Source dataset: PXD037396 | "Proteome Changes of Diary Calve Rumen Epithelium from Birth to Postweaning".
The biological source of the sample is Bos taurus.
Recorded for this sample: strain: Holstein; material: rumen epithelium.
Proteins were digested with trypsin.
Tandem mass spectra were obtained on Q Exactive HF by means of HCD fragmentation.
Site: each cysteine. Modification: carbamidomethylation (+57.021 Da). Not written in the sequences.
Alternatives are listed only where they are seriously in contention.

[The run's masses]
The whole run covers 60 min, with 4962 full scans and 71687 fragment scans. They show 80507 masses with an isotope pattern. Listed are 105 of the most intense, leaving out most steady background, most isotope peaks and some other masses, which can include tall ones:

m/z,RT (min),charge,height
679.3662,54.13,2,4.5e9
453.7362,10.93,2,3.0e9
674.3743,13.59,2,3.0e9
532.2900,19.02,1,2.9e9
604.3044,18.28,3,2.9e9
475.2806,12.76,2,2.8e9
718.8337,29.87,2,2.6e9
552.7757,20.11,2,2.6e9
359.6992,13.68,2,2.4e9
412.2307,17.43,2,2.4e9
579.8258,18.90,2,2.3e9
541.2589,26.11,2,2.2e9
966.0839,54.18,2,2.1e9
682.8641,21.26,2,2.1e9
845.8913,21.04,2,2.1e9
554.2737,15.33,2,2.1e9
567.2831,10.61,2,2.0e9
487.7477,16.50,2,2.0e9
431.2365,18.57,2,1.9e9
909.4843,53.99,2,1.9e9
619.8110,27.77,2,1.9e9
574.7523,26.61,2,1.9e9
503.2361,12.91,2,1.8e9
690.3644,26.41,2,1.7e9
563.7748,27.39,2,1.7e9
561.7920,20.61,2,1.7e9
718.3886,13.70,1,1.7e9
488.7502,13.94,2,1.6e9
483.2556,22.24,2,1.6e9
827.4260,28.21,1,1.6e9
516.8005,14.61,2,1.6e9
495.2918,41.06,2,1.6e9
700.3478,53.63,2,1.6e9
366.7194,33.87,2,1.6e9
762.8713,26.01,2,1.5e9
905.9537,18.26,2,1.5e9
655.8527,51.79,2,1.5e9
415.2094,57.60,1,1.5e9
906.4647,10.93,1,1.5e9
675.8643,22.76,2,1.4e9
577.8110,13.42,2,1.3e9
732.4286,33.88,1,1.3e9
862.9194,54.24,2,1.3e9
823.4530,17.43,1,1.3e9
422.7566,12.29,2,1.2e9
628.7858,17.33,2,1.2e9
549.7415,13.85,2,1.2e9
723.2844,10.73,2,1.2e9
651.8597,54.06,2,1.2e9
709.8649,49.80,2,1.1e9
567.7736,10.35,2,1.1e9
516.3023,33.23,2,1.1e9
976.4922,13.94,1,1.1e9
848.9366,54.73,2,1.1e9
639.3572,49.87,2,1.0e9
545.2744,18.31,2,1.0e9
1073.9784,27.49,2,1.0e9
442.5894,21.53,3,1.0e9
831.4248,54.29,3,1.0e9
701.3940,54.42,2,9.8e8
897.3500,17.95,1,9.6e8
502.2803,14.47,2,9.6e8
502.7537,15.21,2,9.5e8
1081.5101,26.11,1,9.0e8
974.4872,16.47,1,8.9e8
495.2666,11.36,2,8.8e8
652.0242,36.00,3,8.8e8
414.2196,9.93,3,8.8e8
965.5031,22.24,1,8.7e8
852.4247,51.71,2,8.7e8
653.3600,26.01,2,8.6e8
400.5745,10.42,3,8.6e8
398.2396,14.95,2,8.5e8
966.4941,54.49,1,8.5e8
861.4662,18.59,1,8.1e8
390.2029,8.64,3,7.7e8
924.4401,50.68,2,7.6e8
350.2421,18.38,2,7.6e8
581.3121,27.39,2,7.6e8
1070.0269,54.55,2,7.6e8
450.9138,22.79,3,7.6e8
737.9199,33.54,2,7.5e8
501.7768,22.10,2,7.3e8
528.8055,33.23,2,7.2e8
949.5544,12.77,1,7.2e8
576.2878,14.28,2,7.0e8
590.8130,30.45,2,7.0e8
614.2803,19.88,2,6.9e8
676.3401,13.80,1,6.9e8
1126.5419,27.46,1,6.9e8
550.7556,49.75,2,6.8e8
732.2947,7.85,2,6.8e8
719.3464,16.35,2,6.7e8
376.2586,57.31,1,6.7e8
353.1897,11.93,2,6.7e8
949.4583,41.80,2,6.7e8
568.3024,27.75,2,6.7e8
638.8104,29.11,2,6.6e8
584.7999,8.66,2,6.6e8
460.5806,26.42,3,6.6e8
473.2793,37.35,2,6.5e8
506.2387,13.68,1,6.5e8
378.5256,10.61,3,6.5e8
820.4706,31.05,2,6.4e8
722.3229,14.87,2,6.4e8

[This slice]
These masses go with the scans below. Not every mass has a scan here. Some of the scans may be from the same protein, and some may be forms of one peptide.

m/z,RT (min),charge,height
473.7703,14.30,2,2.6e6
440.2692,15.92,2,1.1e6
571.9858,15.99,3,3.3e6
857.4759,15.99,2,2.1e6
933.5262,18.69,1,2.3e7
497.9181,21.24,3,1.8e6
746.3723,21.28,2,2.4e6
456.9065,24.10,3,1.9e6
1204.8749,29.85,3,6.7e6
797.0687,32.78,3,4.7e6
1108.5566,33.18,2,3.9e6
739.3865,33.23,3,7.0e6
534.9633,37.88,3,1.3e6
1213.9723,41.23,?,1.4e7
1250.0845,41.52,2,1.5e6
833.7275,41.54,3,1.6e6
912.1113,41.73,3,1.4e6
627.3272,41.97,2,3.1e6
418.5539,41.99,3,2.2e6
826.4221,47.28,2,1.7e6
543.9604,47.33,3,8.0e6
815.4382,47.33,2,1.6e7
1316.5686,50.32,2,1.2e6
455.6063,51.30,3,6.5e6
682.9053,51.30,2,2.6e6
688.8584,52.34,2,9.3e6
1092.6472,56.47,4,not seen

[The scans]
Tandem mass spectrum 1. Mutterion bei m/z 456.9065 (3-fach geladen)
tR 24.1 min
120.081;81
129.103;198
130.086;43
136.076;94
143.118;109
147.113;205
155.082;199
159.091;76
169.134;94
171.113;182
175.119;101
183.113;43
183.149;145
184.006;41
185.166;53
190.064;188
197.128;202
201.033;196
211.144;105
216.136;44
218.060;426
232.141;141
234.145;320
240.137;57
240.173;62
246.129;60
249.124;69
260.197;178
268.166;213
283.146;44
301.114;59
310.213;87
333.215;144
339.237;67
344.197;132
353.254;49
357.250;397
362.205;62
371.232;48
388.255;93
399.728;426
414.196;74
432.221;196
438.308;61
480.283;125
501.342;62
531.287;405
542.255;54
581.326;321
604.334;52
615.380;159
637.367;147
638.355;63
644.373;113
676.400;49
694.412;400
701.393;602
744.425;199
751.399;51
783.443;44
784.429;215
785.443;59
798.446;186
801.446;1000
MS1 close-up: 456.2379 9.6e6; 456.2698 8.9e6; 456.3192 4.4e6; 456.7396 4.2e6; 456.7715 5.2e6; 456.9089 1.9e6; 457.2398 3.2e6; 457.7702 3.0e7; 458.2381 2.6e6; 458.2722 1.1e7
Fragment matches: 120.081 [immonium F], 129.103 [y(1)-H2O], 130.086 [y(1)-NH3], 147.113 [y(1)], 260.197 [y(2)], 371.232 [y(3)-NH3], 388.255 [y(3)], 604.334 [y(5)], 801.446 [y(7)-H2O]
Possible peptides:
- LQFCSKDTQLK selected as M+1 | 25%
Looks chimeric with: GCLTFVSK [z=2] - 218.060 [b(2)], 234.145 [y(2)], 333.215 [y(3)], 480.283 [y(4)], 581.326 [y(5)], 694.412 [y(6)]

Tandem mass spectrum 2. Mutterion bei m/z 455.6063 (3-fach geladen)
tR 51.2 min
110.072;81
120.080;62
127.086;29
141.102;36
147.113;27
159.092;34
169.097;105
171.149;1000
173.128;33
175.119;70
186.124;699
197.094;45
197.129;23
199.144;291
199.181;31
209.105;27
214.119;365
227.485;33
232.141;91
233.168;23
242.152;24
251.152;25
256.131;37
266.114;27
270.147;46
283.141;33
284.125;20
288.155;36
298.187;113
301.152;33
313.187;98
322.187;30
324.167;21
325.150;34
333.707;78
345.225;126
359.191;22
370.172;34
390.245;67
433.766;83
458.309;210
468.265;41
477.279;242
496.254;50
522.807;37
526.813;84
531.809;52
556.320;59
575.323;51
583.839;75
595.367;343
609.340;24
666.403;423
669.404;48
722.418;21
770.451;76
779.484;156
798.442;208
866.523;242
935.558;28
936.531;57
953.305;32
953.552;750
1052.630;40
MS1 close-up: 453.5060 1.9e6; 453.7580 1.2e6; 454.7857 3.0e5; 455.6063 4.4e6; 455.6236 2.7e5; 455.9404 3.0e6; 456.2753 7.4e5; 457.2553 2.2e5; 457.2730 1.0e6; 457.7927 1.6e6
Fragment matches: 110.072 [immonium H], 171.149 [a(2)], 175.119 [y(1)], 186.124 [int. VN-CO], 199.144 [b(2)], 209.105 [int. AH], 214.119 [int. VN], 232.141 [y(2)], 251.152 [int. HL], 270.147 [int. SSL-H2O], 283.141 [int. NVS-H2O], 288.155 [int. SSL], 298.187 [y(5)++], 301.152 [int. NVS], 313.187 [b(3)], 322.187 [int. LAH], 333.707 [y(6)++], 345.225 [y(3)], 359.191 [int. SSLA], 390.245 [y(7)++], 433.766 [y(8)++], 458.309 [y(4)], 477.279 [y(9)++], 526.813 [y(10)++], 575.323 [y(11)-NH3++], 583.839 [y(11)++], 595.367 [y(5)], 666.403 [y(6)], 770.451 [b(8)], 779.484 [y(7)], 866.523 [y(8)], 935.558 [y(9)-H2O], 936.531 [y(9)-NH3], 953.552 [y(9)], 1052.630 [y(10)]
Possible peptides:
- VVNVSSLAHLLGR | 99%
Source protein: NADP-retinol dehydrogenase (RDH11, E1BM93)

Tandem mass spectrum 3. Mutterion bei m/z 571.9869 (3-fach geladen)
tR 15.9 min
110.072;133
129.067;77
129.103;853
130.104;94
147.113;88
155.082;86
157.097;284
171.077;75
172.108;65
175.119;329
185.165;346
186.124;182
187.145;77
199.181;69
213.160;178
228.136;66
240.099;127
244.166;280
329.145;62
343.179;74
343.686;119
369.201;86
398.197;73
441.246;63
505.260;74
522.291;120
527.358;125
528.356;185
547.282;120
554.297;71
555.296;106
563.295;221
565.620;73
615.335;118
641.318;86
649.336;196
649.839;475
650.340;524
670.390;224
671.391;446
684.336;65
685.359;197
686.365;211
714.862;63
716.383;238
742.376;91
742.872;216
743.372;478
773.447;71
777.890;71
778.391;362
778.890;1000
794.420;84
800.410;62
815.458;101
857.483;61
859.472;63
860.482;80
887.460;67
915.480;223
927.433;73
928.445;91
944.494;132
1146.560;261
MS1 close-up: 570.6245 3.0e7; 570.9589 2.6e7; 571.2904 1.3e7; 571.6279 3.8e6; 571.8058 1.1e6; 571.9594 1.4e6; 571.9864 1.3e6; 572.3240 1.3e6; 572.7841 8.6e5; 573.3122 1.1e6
Fragment matches: 129.103 [y(1)-H2O], 130.104 [y(1)-H2O iso1], 147.113 [y(1)], 185.165 [a(2)], 213.160 [b(2)], 505.260 [y(5)], 742.872 [y(16)-NH3++], 1146.560 [y(12)]
Possible peptides:
- VLVAGKPAESSAVAASEK | 60%
Source protein: NADH dehydrogenase [ubiquinone] 1 alpha subcomplex subunit 7 (NDUFA7, Q05752), if the peptide is right

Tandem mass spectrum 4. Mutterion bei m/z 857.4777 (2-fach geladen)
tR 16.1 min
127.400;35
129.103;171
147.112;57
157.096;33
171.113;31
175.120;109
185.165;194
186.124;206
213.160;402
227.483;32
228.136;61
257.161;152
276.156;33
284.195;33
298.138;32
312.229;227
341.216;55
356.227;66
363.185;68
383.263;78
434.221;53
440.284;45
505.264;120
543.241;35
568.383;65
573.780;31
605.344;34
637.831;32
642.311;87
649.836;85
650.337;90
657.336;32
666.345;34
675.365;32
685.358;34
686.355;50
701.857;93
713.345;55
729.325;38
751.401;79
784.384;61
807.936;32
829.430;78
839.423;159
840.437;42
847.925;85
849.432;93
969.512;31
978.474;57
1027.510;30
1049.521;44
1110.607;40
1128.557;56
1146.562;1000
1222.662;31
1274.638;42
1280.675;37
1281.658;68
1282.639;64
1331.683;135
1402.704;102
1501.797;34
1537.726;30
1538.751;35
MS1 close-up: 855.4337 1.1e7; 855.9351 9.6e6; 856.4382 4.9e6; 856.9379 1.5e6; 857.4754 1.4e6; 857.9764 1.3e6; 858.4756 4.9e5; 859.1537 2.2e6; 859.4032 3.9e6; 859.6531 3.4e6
Fragment matches: 129.103 [y(1)-H2O], 147.112 [y(1)], 171.113 [int. VA], 185.165 [a(2)], 186.124 [int. GK], 213.160 [b(2)], 228.136 [int. VAG], 257.161 [int. AGK], 276.156 [y(2)], 284.195 [int. LVA], 298.138 [int. PAE], 312.229 [b(3)], 341.216 [int. LVAG], 356.227 [int. VAGK], 363.185 [y(3)], 383.263 [b(4)], 434.221 [y(4)], 440.284 [b(5)], 505.264 [y(5)], 543.241 [int. PAESSA], 568.383 [b(6)], 573.780 [y(12)++], 605.344 [b(13)++], 637.831 [y(13)++], 657.336 [y(14)-H2O++], 666.345 [y(14)++], 675.365 [y(7)], 701.857 [y(15)++], 751.401 [y(16)++], 807.936 [y(17)++], 849.432 [y(9)], 978.474 [y(10)], 1049.521 [y(11)], 1110.607 [b(12)], 1128.557 [y(12)-H2O], 1146.562 [y(12)], 1274.638 [y(13)], 1331.683 [y(14)], 1402.704 [y(15)], 1501.797 [y(16)]
Possible peptides:
- VLVAGKPAESSAVAASEK | 99%
Source protein: NADH dehydrogenase [ubiquinone] 1 alpha subcomplex subunit 7 (NDUFA7, Q05752)

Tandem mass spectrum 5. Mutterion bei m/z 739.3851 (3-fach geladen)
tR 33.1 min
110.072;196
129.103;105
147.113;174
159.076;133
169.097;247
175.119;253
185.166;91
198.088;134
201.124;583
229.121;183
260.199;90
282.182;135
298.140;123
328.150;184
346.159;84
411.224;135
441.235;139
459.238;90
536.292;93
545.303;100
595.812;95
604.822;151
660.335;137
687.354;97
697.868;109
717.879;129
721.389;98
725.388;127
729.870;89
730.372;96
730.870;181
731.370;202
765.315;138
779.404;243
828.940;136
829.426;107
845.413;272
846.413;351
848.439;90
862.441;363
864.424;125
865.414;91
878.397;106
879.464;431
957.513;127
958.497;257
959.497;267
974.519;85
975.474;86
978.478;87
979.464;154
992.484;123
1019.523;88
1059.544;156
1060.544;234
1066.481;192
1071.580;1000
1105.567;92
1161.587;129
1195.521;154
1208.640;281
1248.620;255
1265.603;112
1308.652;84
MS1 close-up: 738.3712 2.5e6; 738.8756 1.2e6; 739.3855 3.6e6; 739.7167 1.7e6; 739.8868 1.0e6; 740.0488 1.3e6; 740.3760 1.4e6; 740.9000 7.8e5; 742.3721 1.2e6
Fragment matches: 110.072 [immonium H], 159.076 [b(2)], 175.119 [y(1)], 198.088 [b(3)-H2O], 536.292 [y(10)++], 595.812 [y(11)-H2O++], 604.822 [y(11)++], 697.868 [y(13)++], 779.404 [y(14)++], 828.940 [y(15)++], 879.464 [y(16)++], 957.513 [y(18)++], 974.519 [y(9)], 1071.580 [y(10)], 1208.640 [y(11)]
Possible peptides:
- ASGSGVTVYSVHPGTVNSELVR | 90%
Source protein: NADP-retinol dehydrogenase (RDH11, E1BM93)

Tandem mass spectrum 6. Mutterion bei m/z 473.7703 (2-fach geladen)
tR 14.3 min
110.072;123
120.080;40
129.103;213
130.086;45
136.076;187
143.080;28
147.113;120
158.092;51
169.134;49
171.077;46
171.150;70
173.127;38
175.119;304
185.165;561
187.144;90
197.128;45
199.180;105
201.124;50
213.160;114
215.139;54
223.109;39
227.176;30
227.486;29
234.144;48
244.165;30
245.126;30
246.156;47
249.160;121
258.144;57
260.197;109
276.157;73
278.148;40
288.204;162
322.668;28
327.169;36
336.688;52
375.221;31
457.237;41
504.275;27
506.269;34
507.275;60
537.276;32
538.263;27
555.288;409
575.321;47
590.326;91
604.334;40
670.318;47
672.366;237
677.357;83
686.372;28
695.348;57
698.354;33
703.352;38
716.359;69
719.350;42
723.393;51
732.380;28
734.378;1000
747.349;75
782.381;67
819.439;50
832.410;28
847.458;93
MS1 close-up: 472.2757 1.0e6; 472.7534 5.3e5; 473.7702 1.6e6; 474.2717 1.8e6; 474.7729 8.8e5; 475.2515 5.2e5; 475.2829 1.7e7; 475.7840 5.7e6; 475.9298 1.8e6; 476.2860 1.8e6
Fragment matches: 158.092 [y(1)-NH3], 175.119 [y(1)], 185.165 [a(2)], 213.160 [b(2)], 245.126 [y(2)-NH3], 258.144 [int. IGS], 590.326 [y(6)], 677.357 [y(7)], 734.378 [y(8)], 847.458 [y(9)]
Possible peptides:
- VIGSGSALSR | 99%
Source protein: Sedoheptulokinase (CARKL, Q1JPE3)

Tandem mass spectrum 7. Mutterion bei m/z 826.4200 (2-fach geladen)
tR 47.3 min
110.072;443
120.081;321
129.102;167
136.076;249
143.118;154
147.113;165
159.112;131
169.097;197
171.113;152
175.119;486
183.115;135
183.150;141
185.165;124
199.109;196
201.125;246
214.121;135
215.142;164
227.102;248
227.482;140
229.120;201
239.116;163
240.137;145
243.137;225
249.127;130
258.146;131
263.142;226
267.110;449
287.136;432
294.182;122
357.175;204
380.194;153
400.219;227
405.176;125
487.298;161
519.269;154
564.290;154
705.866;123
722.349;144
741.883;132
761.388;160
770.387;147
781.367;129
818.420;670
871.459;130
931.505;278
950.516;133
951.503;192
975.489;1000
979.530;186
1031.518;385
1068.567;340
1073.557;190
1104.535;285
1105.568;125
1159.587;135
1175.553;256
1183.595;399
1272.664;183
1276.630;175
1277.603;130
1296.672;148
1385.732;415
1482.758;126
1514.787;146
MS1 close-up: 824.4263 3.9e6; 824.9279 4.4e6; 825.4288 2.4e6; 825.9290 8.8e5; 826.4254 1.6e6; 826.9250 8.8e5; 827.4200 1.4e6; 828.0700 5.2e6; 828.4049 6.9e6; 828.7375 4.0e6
Fragment matches: 110.072 [immonium H], 120.081 [immonium F], 129.102 [y(1)-H2O], 136.076 [immonium Y], 147.113 [y(1)], 239.116 [a(2)], 267.110 [b(2)], 380.194 [b(3)], 1031.518 [y(8)], 1159.587 [y(9)], 1272.664 [y(10)], 1385.732 [y(11)], 1514.787 [y(12)]
Possible peptides:
- HELLQPFNVLYEK + a sodium ion in place of a proton (+21.982 Da) (site open) | 90%
Source protein: Proliferation-associated protein 2G4 (PA2G4, Q3ZBH5)

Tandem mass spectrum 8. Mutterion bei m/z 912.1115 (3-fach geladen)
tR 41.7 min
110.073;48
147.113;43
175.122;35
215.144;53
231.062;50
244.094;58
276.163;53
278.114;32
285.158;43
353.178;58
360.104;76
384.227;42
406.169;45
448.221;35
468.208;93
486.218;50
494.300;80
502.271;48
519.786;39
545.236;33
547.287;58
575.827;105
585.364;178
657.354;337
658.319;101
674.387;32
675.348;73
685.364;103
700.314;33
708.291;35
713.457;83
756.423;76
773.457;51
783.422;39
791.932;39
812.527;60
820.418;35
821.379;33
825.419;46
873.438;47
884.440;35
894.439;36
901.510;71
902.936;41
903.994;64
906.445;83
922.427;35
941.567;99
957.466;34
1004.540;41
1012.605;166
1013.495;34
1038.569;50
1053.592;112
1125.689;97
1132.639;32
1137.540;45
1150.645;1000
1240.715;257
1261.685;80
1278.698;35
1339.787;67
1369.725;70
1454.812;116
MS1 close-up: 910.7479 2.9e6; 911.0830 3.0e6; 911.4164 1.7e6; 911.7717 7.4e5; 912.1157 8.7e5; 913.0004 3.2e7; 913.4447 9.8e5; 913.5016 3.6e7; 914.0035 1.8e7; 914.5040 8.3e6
Fragment matches: 110.073 [immonium H], 175.122 [y(1)], 519.786 [y(9)++], 657.354 [y(6)-NH3], 674.387 [y(6)], 685.364 [y(12)++], 708.291 [b(7)], 756.423 [y(7)-NH3], 773.457 [y(7)], 821.379 [b(8)], 873.438 [y(24)+++], 901.510 [y(8)], 906.445 [y(16)++], 922.427 [b(9)], 1038.569 [y(9)], 1369.725 [y(12)]
Possible peptides:
- DPSEAHALTPDTEPSFHQVVETVAR selected as M+1 | 90%
Source protein: Arylsulfatase L (ARSL, A0AAA9SHX7)

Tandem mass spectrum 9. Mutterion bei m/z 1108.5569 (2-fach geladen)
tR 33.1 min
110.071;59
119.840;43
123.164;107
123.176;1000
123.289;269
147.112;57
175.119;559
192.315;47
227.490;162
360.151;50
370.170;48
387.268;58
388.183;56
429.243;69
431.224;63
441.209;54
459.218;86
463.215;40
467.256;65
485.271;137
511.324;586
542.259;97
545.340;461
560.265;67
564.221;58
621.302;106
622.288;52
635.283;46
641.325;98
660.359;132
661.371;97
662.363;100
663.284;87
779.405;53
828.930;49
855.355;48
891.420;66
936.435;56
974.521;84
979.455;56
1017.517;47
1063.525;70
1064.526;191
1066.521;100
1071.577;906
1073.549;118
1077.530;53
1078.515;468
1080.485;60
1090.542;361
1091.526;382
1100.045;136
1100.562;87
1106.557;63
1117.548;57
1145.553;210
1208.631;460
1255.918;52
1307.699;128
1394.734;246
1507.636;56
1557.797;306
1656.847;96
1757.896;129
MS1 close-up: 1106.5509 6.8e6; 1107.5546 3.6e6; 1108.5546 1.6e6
The same neutral mass as scan 5, at another charge and at about the same time. Recurring here: that scan's y(1), y(9), y(10), y(11), y(14)++ and y(15)++.
Fragment matches: 110.071 [immonium H], 175.119 [y(1)], 360.151 [b(5)], 387.268 [y(3)], 431.224 [a(6)], 441.209 [b(6)-H2O], 459.218 [b(6)], 542.259 [b(7)-H2O], 560.265 [b(7)], 641.325 [b(8)-H2O], 779.405 [y(14)++], 828.930 [y(15)++], 891.420 [b(10)-H2O], 974.521 [y(9)], 1064.526 [y(21)-NH3++], 1071.577 [y(10)], 1100.045 [p-NH3++], 1145.553 [b(12)], 1208.631 [y(11)], 1307.699 [y(12)], 1394.734 [y(13)], 1557.797 [y(14)], 1656.847 [y(15)], 1757.896 [y(16)]
Possible peptides:
- ASGSGVTVYSVHPGTVNSELVR | 90%
Source protein: NADP-retinol dehydrogenase (RDH11, E1BM93)

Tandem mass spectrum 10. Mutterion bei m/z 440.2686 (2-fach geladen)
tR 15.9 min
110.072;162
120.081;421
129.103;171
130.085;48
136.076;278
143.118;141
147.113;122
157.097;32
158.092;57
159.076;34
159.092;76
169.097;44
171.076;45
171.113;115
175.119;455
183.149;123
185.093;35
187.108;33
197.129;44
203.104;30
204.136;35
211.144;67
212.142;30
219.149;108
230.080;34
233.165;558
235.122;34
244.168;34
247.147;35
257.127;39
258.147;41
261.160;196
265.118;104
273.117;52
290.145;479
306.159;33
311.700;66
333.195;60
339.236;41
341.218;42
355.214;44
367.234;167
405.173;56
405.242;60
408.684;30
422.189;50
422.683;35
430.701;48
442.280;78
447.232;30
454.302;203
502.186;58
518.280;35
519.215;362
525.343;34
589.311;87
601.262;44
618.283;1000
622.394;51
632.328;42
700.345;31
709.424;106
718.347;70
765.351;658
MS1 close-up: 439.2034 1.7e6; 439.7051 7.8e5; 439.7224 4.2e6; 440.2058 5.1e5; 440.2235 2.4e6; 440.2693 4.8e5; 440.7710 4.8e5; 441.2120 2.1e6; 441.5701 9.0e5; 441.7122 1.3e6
Fragment matches: 129.103 [y(1)-H2O], 130.085 [y(1)-NH3], 143.118 [a(2)], 147.113 [y(1)], 171.113 [b(2)], 258.147 [b(3)], 311.700 [y(6)++], 355.214 [y(7)++], 454.302 [y(4)], 525.343 [y(5)], 622.394 [y(6)], 709.424 [y(7)]
Possible peptides:
- AVSPAPPIK | 90%
Source protein: NADH dehydrogenase [ubiquinone] 1 alpha subcomplex subunit 7 (NDUFA7, Q05752)
Looks chimeric with: IFVNDDR [z=2] - 175.119 [y(1)], 261.160 [b(2)], 290.145 [y(2)], 405.173 [y(3)], 519.215 [y(4)], 618.283 [y(5)], 765.351 [y(6)]

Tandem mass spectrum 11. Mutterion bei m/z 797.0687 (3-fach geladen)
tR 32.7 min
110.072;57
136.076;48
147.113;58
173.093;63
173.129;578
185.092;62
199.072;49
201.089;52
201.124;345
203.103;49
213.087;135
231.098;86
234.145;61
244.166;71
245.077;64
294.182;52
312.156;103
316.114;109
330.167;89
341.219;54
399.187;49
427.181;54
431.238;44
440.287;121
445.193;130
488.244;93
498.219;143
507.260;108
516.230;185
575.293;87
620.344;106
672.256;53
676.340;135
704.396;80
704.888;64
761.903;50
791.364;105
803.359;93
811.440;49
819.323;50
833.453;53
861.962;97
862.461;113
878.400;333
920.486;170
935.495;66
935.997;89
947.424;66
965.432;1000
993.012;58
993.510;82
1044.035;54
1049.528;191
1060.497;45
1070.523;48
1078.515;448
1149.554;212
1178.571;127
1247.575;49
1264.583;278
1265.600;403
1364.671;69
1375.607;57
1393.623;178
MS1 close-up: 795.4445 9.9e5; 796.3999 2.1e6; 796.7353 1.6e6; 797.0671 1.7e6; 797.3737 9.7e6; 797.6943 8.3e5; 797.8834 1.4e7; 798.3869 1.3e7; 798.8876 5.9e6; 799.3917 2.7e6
Fragment matches: no ion series assigned
Possible peptides: unidentified
Part of the spectrum fits: SLEDALSSDTSGHFK [z=2] - 147.113 [y(1)], 201.124 [b(2)], 294.182 [y(2)], 330.167 [b(3)], 431.238 [y(3)], 445.193 [b(4)], 516.230 [b(5)], 575.293 [y(5)], 676.340 [y(6)], 791.364 [y(7)], 878.400 [y(8)], 965.432 [y(9)], 1078.515 [y(10)], 1149.554 [y(11)], 1264.583 [y(12)], 1393.623 [y(13)]

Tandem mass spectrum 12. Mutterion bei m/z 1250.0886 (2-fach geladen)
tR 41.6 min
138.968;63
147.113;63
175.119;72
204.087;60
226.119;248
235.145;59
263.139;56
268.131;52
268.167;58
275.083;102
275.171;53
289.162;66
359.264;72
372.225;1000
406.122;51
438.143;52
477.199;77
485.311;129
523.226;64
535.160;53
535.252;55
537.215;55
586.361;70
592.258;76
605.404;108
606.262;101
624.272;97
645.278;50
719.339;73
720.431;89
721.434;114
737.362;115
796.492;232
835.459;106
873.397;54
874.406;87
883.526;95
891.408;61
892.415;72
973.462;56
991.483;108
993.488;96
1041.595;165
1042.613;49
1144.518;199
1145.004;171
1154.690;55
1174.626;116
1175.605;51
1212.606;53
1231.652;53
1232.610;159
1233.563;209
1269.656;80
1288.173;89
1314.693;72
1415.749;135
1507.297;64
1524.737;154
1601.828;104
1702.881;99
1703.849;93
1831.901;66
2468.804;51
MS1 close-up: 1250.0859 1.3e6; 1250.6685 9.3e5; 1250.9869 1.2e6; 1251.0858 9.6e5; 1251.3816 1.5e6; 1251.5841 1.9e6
Fragment matches: 147.113 [y(1)], 235.145 [a(2)], 263.139 [b(2)], 275.171 [y(2)], 372.225 [y(3)], 406.122 [int. CNM], 438.143 [int. YCN], 485.311 [y(4)], 537.215 [b(4)], 586.361 [y(5)], 796.492 [y(7)], 883.526 [y(8)], 973.462 [y(18)-NH3++], 1041.595 [y(10)], 1154.690 [y(11)], 1314.693 [y(12)], 1415.749 [y(13)], 1601.828 [y(15)], 1702.881 [y(16)], 1831.901 [y(17)]
Possible peptides:
- VYCNMETGETCISASPLTIPQK | 99%
Source protein: Collagen type III alpha 1 chain (COL3A1, Q08E14)

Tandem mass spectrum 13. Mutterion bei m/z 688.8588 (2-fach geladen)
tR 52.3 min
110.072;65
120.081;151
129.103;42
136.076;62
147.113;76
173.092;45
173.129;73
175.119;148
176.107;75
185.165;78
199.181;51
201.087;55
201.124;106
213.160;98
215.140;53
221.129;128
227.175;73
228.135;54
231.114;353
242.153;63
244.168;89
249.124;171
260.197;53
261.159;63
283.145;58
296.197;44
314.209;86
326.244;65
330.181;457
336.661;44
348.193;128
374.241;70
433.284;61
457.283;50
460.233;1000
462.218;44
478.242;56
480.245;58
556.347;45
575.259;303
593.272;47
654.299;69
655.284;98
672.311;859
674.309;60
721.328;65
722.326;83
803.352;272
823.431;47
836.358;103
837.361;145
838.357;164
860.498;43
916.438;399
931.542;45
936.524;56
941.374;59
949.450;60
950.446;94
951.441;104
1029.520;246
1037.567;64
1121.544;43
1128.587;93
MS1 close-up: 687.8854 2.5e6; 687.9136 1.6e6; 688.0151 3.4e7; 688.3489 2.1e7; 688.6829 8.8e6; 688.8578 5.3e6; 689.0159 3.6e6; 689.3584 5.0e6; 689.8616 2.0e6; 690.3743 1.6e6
Fragment matches: 120.081 [immonium F], 173.129 [int. TV-CO], 175.119 [y(1)], 185.165 [int. VL-CO], 199.181 [int. LL-CO], 201.124 [int. TV], 213.160 [int. VL], 221.129 [a(2)], 227.175 [int. LL], 231.114 [b(2)-H2O], 249.124 [b(2)], 296.197 [int. TVL-H2O], 314.209 [int. TVL], 326.244 [int. VLL], 330.181 [b(3)-H2O], 336.661 [y(6)++], 348.193 [b(3)], 457.283 [int. VLLM], 460.233 [y(4)], 556.347 [b(5)-H2O], 575.259 [y(5)], 655.284 [y(6)-NH3], 672.311 [y(6)], 803.352 [y(7)], 916.438 [y(8)], 1029.520 [y(9)], 1128.587 [y(10)]
Possible peptides:
- FTVLLMPN(+0.98)GPMR | 99%
Source protein: Proliferation-associated protein 2G4 (PA2G4, Q3ZBH5)

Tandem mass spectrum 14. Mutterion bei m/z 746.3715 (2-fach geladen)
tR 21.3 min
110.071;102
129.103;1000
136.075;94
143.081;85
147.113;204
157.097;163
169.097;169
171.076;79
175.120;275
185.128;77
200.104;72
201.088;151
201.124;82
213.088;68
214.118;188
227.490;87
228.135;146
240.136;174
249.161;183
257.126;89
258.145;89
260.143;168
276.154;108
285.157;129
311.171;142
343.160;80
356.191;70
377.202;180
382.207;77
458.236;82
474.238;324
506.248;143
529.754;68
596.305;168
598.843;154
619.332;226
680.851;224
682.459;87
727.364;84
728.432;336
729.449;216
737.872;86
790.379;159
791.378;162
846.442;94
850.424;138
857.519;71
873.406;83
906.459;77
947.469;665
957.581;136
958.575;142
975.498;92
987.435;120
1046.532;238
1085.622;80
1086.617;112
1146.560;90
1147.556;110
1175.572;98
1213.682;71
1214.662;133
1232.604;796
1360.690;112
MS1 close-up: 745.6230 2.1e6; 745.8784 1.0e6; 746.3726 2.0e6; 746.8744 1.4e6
Fragment matches: 129.103 [y(1)-H2O], 147.113 [y(1)], 258.145 [y(2)-H2O], 260.143 [b(2)], 276.154 [y(2)], 377.202 [y(3)], 506.248 [y(4)], 619.332 [y(5)], 680.851 [y(12)++], 737.872 [p-NH3++], 846.442 [y(7)], 873.406 [b(8)], 975.498 [y(8)], 1046.532 [y(9)], 1175.572 [y(10)], 1232.604 [y(11)], 1360.690 [y(12)]
Possible peptides:
- MKGEAENILETEK | 99%
Source protein: Plasminogen receptor with a C-terminal lysine (PLGRKT, F6Q722)

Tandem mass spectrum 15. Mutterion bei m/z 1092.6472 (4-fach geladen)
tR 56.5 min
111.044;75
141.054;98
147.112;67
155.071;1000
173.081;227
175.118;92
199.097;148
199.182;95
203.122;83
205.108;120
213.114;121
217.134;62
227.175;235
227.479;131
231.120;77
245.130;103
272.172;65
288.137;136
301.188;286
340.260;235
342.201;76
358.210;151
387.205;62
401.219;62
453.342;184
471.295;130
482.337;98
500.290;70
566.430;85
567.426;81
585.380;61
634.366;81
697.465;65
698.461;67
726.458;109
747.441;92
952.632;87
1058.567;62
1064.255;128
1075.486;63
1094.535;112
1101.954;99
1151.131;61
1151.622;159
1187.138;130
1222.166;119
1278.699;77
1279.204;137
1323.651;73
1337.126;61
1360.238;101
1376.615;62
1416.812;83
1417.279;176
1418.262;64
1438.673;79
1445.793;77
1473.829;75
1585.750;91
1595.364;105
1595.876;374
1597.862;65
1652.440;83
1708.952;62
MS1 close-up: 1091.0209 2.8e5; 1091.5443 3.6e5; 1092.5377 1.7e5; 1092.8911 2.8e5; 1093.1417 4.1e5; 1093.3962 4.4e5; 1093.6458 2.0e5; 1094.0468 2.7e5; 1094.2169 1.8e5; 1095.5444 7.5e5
Fragment matches: 147.112 [y(1)], 203.122 [a(2)], 231.120 [b(2)], 288.137 [b(3)], 301.188 [y(3)], 387.205 [b(4)], 500.290 [b(5)], 698.461 [a(7)], 726.458 [b(7)], 952.632 [b(9)], 1151.131 [y(21)++], 1222.166 [y(23)++], 1278.699 [y(24)++], 1279.204 [y(24)++ iso1], 1360.238 [y(25)++], 1595.364 [y(29)++], 1595.876 [y(29)++ iso1]
Possible peptides:
- MVGVLLLLLLLPFLLYIAAPQIRKMLSSGVCTSTIQLPGK | 90%
Source protein: NADP-retinol dehydrogenase (RDH11, E1BM93)

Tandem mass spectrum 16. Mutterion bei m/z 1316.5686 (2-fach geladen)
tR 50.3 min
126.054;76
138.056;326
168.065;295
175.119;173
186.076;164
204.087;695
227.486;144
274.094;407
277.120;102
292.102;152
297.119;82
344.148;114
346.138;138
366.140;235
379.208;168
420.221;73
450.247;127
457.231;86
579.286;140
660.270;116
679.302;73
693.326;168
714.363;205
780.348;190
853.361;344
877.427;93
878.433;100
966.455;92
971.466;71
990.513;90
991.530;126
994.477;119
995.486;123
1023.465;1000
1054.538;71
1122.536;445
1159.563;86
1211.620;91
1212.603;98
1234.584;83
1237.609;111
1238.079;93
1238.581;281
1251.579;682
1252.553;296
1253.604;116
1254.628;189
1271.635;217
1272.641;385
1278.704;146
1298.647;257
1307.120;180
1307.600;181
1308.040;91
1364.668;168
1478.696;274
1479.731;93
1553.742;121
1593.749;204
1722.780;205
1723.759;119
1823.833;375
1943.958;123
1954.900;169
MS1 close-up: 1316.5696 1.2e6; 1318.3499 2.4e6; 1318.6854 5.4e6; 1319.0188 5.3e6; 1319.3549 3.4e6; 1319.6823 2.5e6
Fragment matches: 175.119 [y(1)], 277.120 [int. FE], 346.138 [b(3)-H2O], 379.208 [y(3)], 450.247 [y(4)], 579.286 [y(5)], 660.270 [b(6)-H2O], 693.326 [y(6)], 853.361 [y(7)], 966.455 [y(8)], 1023.465 [y(9)], 1122.536 [y(10)], 1251.579 [y(11)], 1308.040 [p-NH3++], 1364.668 [y(12)], 1478.696 [y(13)], 1593.749 [y(14)], 1722.780 [y(15)], 1823.833 [y(16)], 1954.900 [y(17)]
Possible peptides:
- ESFEGQMTEDNIEVGICNEAGFR | 99%
Source protein: Proteasome subunit alpha type-2 (PSMA2, Q3T0Y5)

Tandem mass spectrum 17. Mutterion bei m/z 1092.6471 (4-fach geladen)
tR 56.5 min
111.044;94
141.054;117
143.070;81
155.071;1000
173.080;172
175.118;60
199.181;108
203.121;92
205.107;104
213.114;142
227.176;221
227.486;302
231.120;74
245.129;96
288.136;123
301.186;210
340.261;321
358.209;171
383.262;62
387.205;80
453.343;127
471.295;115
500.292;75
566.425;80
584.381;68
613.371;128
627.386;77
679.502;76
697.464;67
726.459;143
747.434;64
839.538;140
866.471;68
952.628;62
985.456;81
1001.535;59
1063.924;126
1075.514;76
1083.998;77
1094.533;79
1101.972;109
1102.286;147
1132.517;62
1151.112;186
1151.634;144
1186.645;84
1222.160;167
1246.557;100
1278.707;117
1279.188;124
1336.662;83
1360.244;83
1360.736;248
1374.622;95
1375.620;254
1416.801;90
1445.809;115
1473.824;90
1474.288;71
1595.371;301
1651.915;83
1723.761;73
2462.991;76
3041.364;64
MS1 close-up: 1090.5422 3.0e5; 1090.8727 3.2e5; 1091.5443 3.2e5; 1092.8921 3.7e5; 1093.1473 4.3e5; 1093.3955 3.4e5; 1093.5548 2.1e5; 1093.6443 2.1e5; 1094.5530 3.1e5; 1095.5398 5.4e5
Same precursor as scan 15 and at about the same time. The peaks in common include that scan's b(7), b(9), y(3), y(21)++, y(23)++, y(24)++, y(25)++ and y(29)++.
Fragment matches: 203.121 [a(2)], 231.120 [b(2)], 288.136 [b(3)], 301.186 [y(3)], 340.261 [int. LLL], 383.262 [int. GVLL], 387.205 [b(4)], 453.343 [int. LLLL], 471.295 [int. LLPF], 500.292 [b(5)], 613.371 [b(6)], 726.459 [b(7)], 839.538 [b(8)], 952.628 [b(9)], 1063.924 [y(29)+++], 1151.112 [y(21)++], 1186.645 [y(22)++], 1222.160 [y(23)++], 1278.707 [y(24)++], 1360.244 [y(25)++], 1360.736 [y(25)++ iso1], 1416.801 [y(26)++], 1595.371 [y(29)++], 1651.915 [y(30)++]
Possible peptides:
- MVGVLLLLLLLPFLLYIAAPQIRKMLSSGVCTSTIQLPGK | 90%
Source protein: NADP-retinol dehydrogenase (RDH11, E1BM93)

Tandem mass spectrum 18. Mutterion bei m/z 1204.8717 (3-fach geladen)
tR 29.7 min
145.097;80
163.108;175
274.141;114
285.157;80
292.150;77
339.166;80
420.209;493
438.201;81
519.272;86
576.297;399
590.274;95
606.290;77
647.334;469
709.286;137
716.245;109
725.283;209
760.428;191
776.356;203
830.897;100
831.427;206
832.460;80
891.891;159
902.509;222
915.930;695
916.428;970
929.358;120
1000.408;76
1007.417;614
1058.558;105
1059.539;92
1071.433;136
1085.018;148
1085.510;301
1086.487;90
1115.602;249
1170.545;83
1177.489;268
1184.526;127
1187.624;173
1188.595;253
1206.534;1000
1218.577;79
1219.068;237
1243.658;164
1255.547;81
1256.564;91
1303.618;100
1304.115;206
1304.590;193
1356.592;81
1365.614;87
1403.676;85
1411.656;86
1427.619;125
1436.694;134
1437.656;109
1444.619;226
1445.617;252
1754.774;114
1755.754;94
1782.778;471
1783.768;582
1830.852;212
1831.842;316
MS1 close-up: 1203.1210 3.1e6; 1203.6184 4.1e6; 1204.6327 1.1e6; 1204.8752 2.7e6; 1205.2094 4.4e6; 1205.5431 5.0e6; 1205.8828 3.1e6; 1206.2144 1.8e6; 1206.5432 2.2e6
Fragment matches: no ion series assigned
Possible peptides: unknown

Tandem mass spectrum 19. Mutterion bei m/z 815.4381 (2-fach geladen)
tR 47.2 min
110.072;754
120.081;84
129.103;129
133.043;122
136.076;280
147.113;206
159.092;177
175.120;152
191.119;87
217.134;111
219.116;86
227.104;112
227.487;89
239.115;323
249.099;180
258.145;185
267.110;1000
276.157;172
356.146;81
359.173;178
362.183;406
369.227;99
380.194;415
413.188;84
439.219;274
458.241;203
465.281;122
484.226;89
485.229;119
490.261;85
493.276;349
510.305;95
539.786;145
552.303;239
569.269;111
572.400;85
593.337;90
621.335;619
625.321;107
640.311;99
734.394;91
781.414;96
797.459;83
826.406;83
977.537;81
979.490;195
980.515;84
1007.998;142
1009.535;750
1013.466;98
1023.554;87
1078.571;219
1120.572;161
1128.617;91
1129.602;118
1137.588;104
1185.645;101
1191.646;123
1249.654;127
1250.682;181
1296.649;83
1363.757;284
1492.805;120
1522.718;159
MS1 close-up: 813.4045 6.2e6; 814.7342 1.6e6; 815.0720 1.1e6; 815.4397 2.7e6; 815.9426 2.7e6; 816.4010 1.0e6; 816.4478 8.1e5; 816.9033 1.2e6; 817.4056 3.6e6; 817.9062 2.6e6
Relative to scan 7, this peptide measures about 21.96 Da lighter. Shared peaks include that scan's b(2), b(3) and y(1). Moved by the same mass: that scan's y(8) to 1009.535, y(10) to 1250.682, y(11) to 1363.757, y(12) to 1492.805.
Fragment matches: 110.072 [immonium H], 120.081 [immonium F], 129.103 [y(1)-H2O], 136.076 [immonium Y], 147.113 [y(1)], 239.115 [a(2)], 249.099 [b(2)-H2O], 258.145 [y(2)-H2O], 267.110 [b(2)], 276.157 [y(2)], 359.173 [int. PFN], 362.183 [b(3)-H2O], 380.194 [b(3)], 439.219 [y(3)], 458.241 [int. PFNV], 465.281 [a(4)], 490.261 [b(8)++], 493.276 [b(4)], 539.786 [b(9)++], 552.303 [y(4)], 593.337 [a(5)], 621.335 [b(5)], 979.490 [b(8)], 1009.535 [y(8)], 1078.571 [b(9)], 1120.572 [y(9)-NH3], 1137.588 [y(9)], 1191.646 [b(10)], 1250.682 [y(10)], 1363.757 [y(11)], 1492.805 [y(12)]
Possible peptides:
- HELLQPFNVLYEK | 99%
Source protein: Proliferation-associated protein 2G4 (PA2G4, Q3ZBH5)

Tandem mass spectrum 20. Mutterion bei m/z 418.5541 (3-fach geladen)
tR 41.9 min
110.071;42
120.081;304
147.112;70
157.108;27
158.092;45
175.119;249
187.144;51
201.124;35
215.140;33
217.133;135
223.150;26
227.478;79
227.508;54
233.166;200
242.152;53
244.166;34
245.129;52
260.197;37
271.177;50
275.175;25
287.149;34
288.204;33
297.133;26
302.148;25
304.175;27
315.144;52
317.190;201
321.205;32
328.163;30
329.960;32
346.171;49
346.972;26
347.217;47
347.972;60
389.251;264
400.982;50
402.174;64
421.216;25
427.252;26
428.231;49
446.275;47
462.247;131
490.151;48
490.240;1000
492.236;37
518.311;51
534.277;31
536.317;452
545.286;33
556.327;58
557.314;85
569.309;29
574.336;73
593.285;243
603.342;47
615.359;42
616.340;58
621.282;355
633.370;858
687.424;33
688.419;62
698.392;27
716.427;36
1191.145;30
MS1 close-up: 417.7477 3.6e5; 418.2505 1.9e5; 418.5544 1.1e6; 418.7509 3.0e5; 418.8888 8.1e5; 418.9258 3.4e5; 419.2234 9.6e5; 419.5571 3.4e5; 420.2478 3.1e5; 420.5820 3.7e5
Fragment matches: 120.081 [immonium F], 157.108 [y(1)-H2O], 158.092 [y(1)-NH3], 175.119 [y(1)], 187.144 [int. TL-CO], 215.140 [int. TL], 217.133 [int. PF-CO], 245.129 [int. PF], 271.177 [y(2)-NH3], 287.149 [b(2)-NH3], 288.204 [y(2)], 304.175 [b(2)], 317.190 [y(5)++], 389.251 [y(3)], 402.174 [b(3)-NH3], 462.247 [a(4)], 490.240 [b(4)], 518.311 [y(4)-H2O], 536.317 [y(4)], 593.285 [a(5)], 615.359 [y(5)-H2O], 616.340 [y(5)-NH3], 621.282 [b(5)], 633.370 [y(5)]
Possible peptides:
- RFDAMPFTLR | 99%
Source protein: Proliferation-associated protein 2G4 (PA2G4, Q3ZBH5)

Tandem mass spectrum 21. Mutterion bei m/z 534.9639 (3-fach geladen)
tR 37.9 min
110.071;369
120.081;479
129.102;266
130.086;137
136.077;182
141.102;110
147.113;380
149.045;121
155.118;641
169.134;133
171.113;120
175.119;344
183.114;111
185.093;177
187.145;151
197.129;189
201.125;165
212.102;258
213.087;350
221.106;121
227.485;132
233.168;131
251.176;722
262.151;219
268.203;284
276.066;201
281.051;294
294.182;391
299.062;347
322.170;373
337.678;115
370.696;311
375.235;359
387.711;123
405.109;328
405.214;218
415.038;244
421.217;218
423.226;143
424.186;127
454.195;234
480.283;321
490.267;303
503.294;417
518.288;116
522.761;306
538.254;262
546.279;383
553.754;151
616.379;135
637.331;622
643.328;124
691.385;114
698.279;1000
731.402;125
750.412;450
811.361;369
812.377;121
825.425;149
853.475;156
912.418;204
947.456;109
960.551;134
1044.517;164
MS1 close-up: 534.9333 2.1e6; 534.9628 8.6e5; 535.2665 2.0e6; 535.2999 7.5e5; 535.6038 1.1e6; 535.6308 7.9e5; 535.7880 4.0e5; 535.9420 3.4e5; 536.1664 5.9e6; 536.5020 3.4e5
Fragment matches: 110.071 [immonium H], 120.081 [immonium F], 175.119 [y(1)], 183.114 [b(2)-H2O], 201.125 [b(2)], 262.151 [y(2)], 322.170 [b(6)++], 370.696 [b(7)++], 375.235 [y(3)], 490.267 [y(4)], 546.279 [b(5)], 637.331 [y(5)], 643.328 [b(6)], 750.412 [y(6)], 853.475 [b(8)], 960.551 [y(8)]
Possible peptides:
- VTHHAPPLLFDLSR | 99%
Source protein: Arylsulfatase L (ARSL, A0AAA9SHX7)

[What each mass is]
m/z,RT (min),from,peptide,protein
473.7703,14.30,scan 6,VIGSGSALSR,CARKL
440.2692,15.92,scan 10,AVSPAPPIK,NDUFA7
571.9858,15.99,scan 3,VLVAGKPAESSAVAASEK (uncertain),"NDUFA7, if the peptide is right"
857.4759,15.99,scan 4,VLVAGKPAESSAVAASEK,NDUFA7
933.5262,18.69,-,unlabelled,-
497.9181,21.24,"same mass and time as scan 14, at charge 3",MKGEAENILETEK,PLGRKT
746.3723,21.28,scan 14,MKGEAENILETEK,PLGRKT
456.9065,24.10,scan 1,LQFCSKDTQLK selected as M+1 (only a guess),-
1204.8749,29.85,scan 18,unlabelled,-
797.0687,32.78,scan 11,unlabelled,-
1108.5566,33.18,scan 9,ASGSGVTVYSVHPGTVNSELVR,RDH11
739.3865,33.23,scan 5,ASGSGVTVYSVHPGTVNSELVR,RDH11
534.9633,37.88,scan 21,VTHHAPPLLFDLSR,ARSL
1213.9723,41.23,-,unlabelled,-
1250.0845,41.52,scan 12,VYCNMETGETCISASPLTIPQK,COL3A1
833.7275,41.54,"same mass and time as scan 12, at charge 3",VYCNMETGETCISASPLTIPQK,COL3A1
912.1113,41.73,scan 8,DPSEAHALTPDTEPSFHQVVETVAR selected as M+1,ARSL
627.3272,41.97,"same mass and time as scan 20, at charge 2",RFDAMPFTLR,PA2G4
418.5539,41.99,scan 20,RFDAMPFTLR,PA2G4
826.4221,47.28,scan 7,HELLQPFNVLYEK + a sodium ion in place of a proton (+21.982 Da) (site open),PA2G4
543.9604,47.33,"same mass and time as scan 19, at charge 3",HELLQPFNVLYEK,PA2G4
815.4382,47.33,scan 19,HELLQPFNVLYEK,PA2G4
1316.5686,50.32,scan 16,ESFEGQMTEDNIEVGICNEAGFR,PSMA2
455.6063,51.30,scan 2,VVNVSSLAHLLGR,RDH11
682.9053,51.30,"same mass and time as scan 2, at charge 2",VVNVSSLAHLLGR,RDH11
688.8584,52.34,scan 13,FTVLLMPN(+0.98)GPMR,PA2G4
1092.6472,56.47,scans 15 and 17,MVGVLLLLLLLPFLLYIAAPQIRKMLSSGVCTSTIQLPGK,RDH11

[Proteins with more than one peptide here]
- Scans 2, 5, 9, 15 and 17: 3 peptides of NADP-retinol dehydrogenase (RDH11, E1BM93). These scans cover residues 1-40, 170-182 and 220-241 of its 340 residues.
- Scans 4 and 10: 2 peptides of NADH dehydrogenase [ubiquinone] 1 alpha subcomplex subunit 7 (NDUFA7, Q05752). These scans cover residues 75-92 and 94-102 of its 113 residues. Scan 3 may belong here too.
- Scans 7, 13, 19 and 20: 3 peptides of Proliferation-associated protein 2G4 (PA2G4, Q3ZBH5). These scans cover residues 272-281, 299-311 and 321-332 of its 394 residues.
- Scans 8 and 21: 2 peptides of Arylsulfatase L (ARSL, A0AAA9SHX7). These scans cover residues 502-540 of its 586 residues.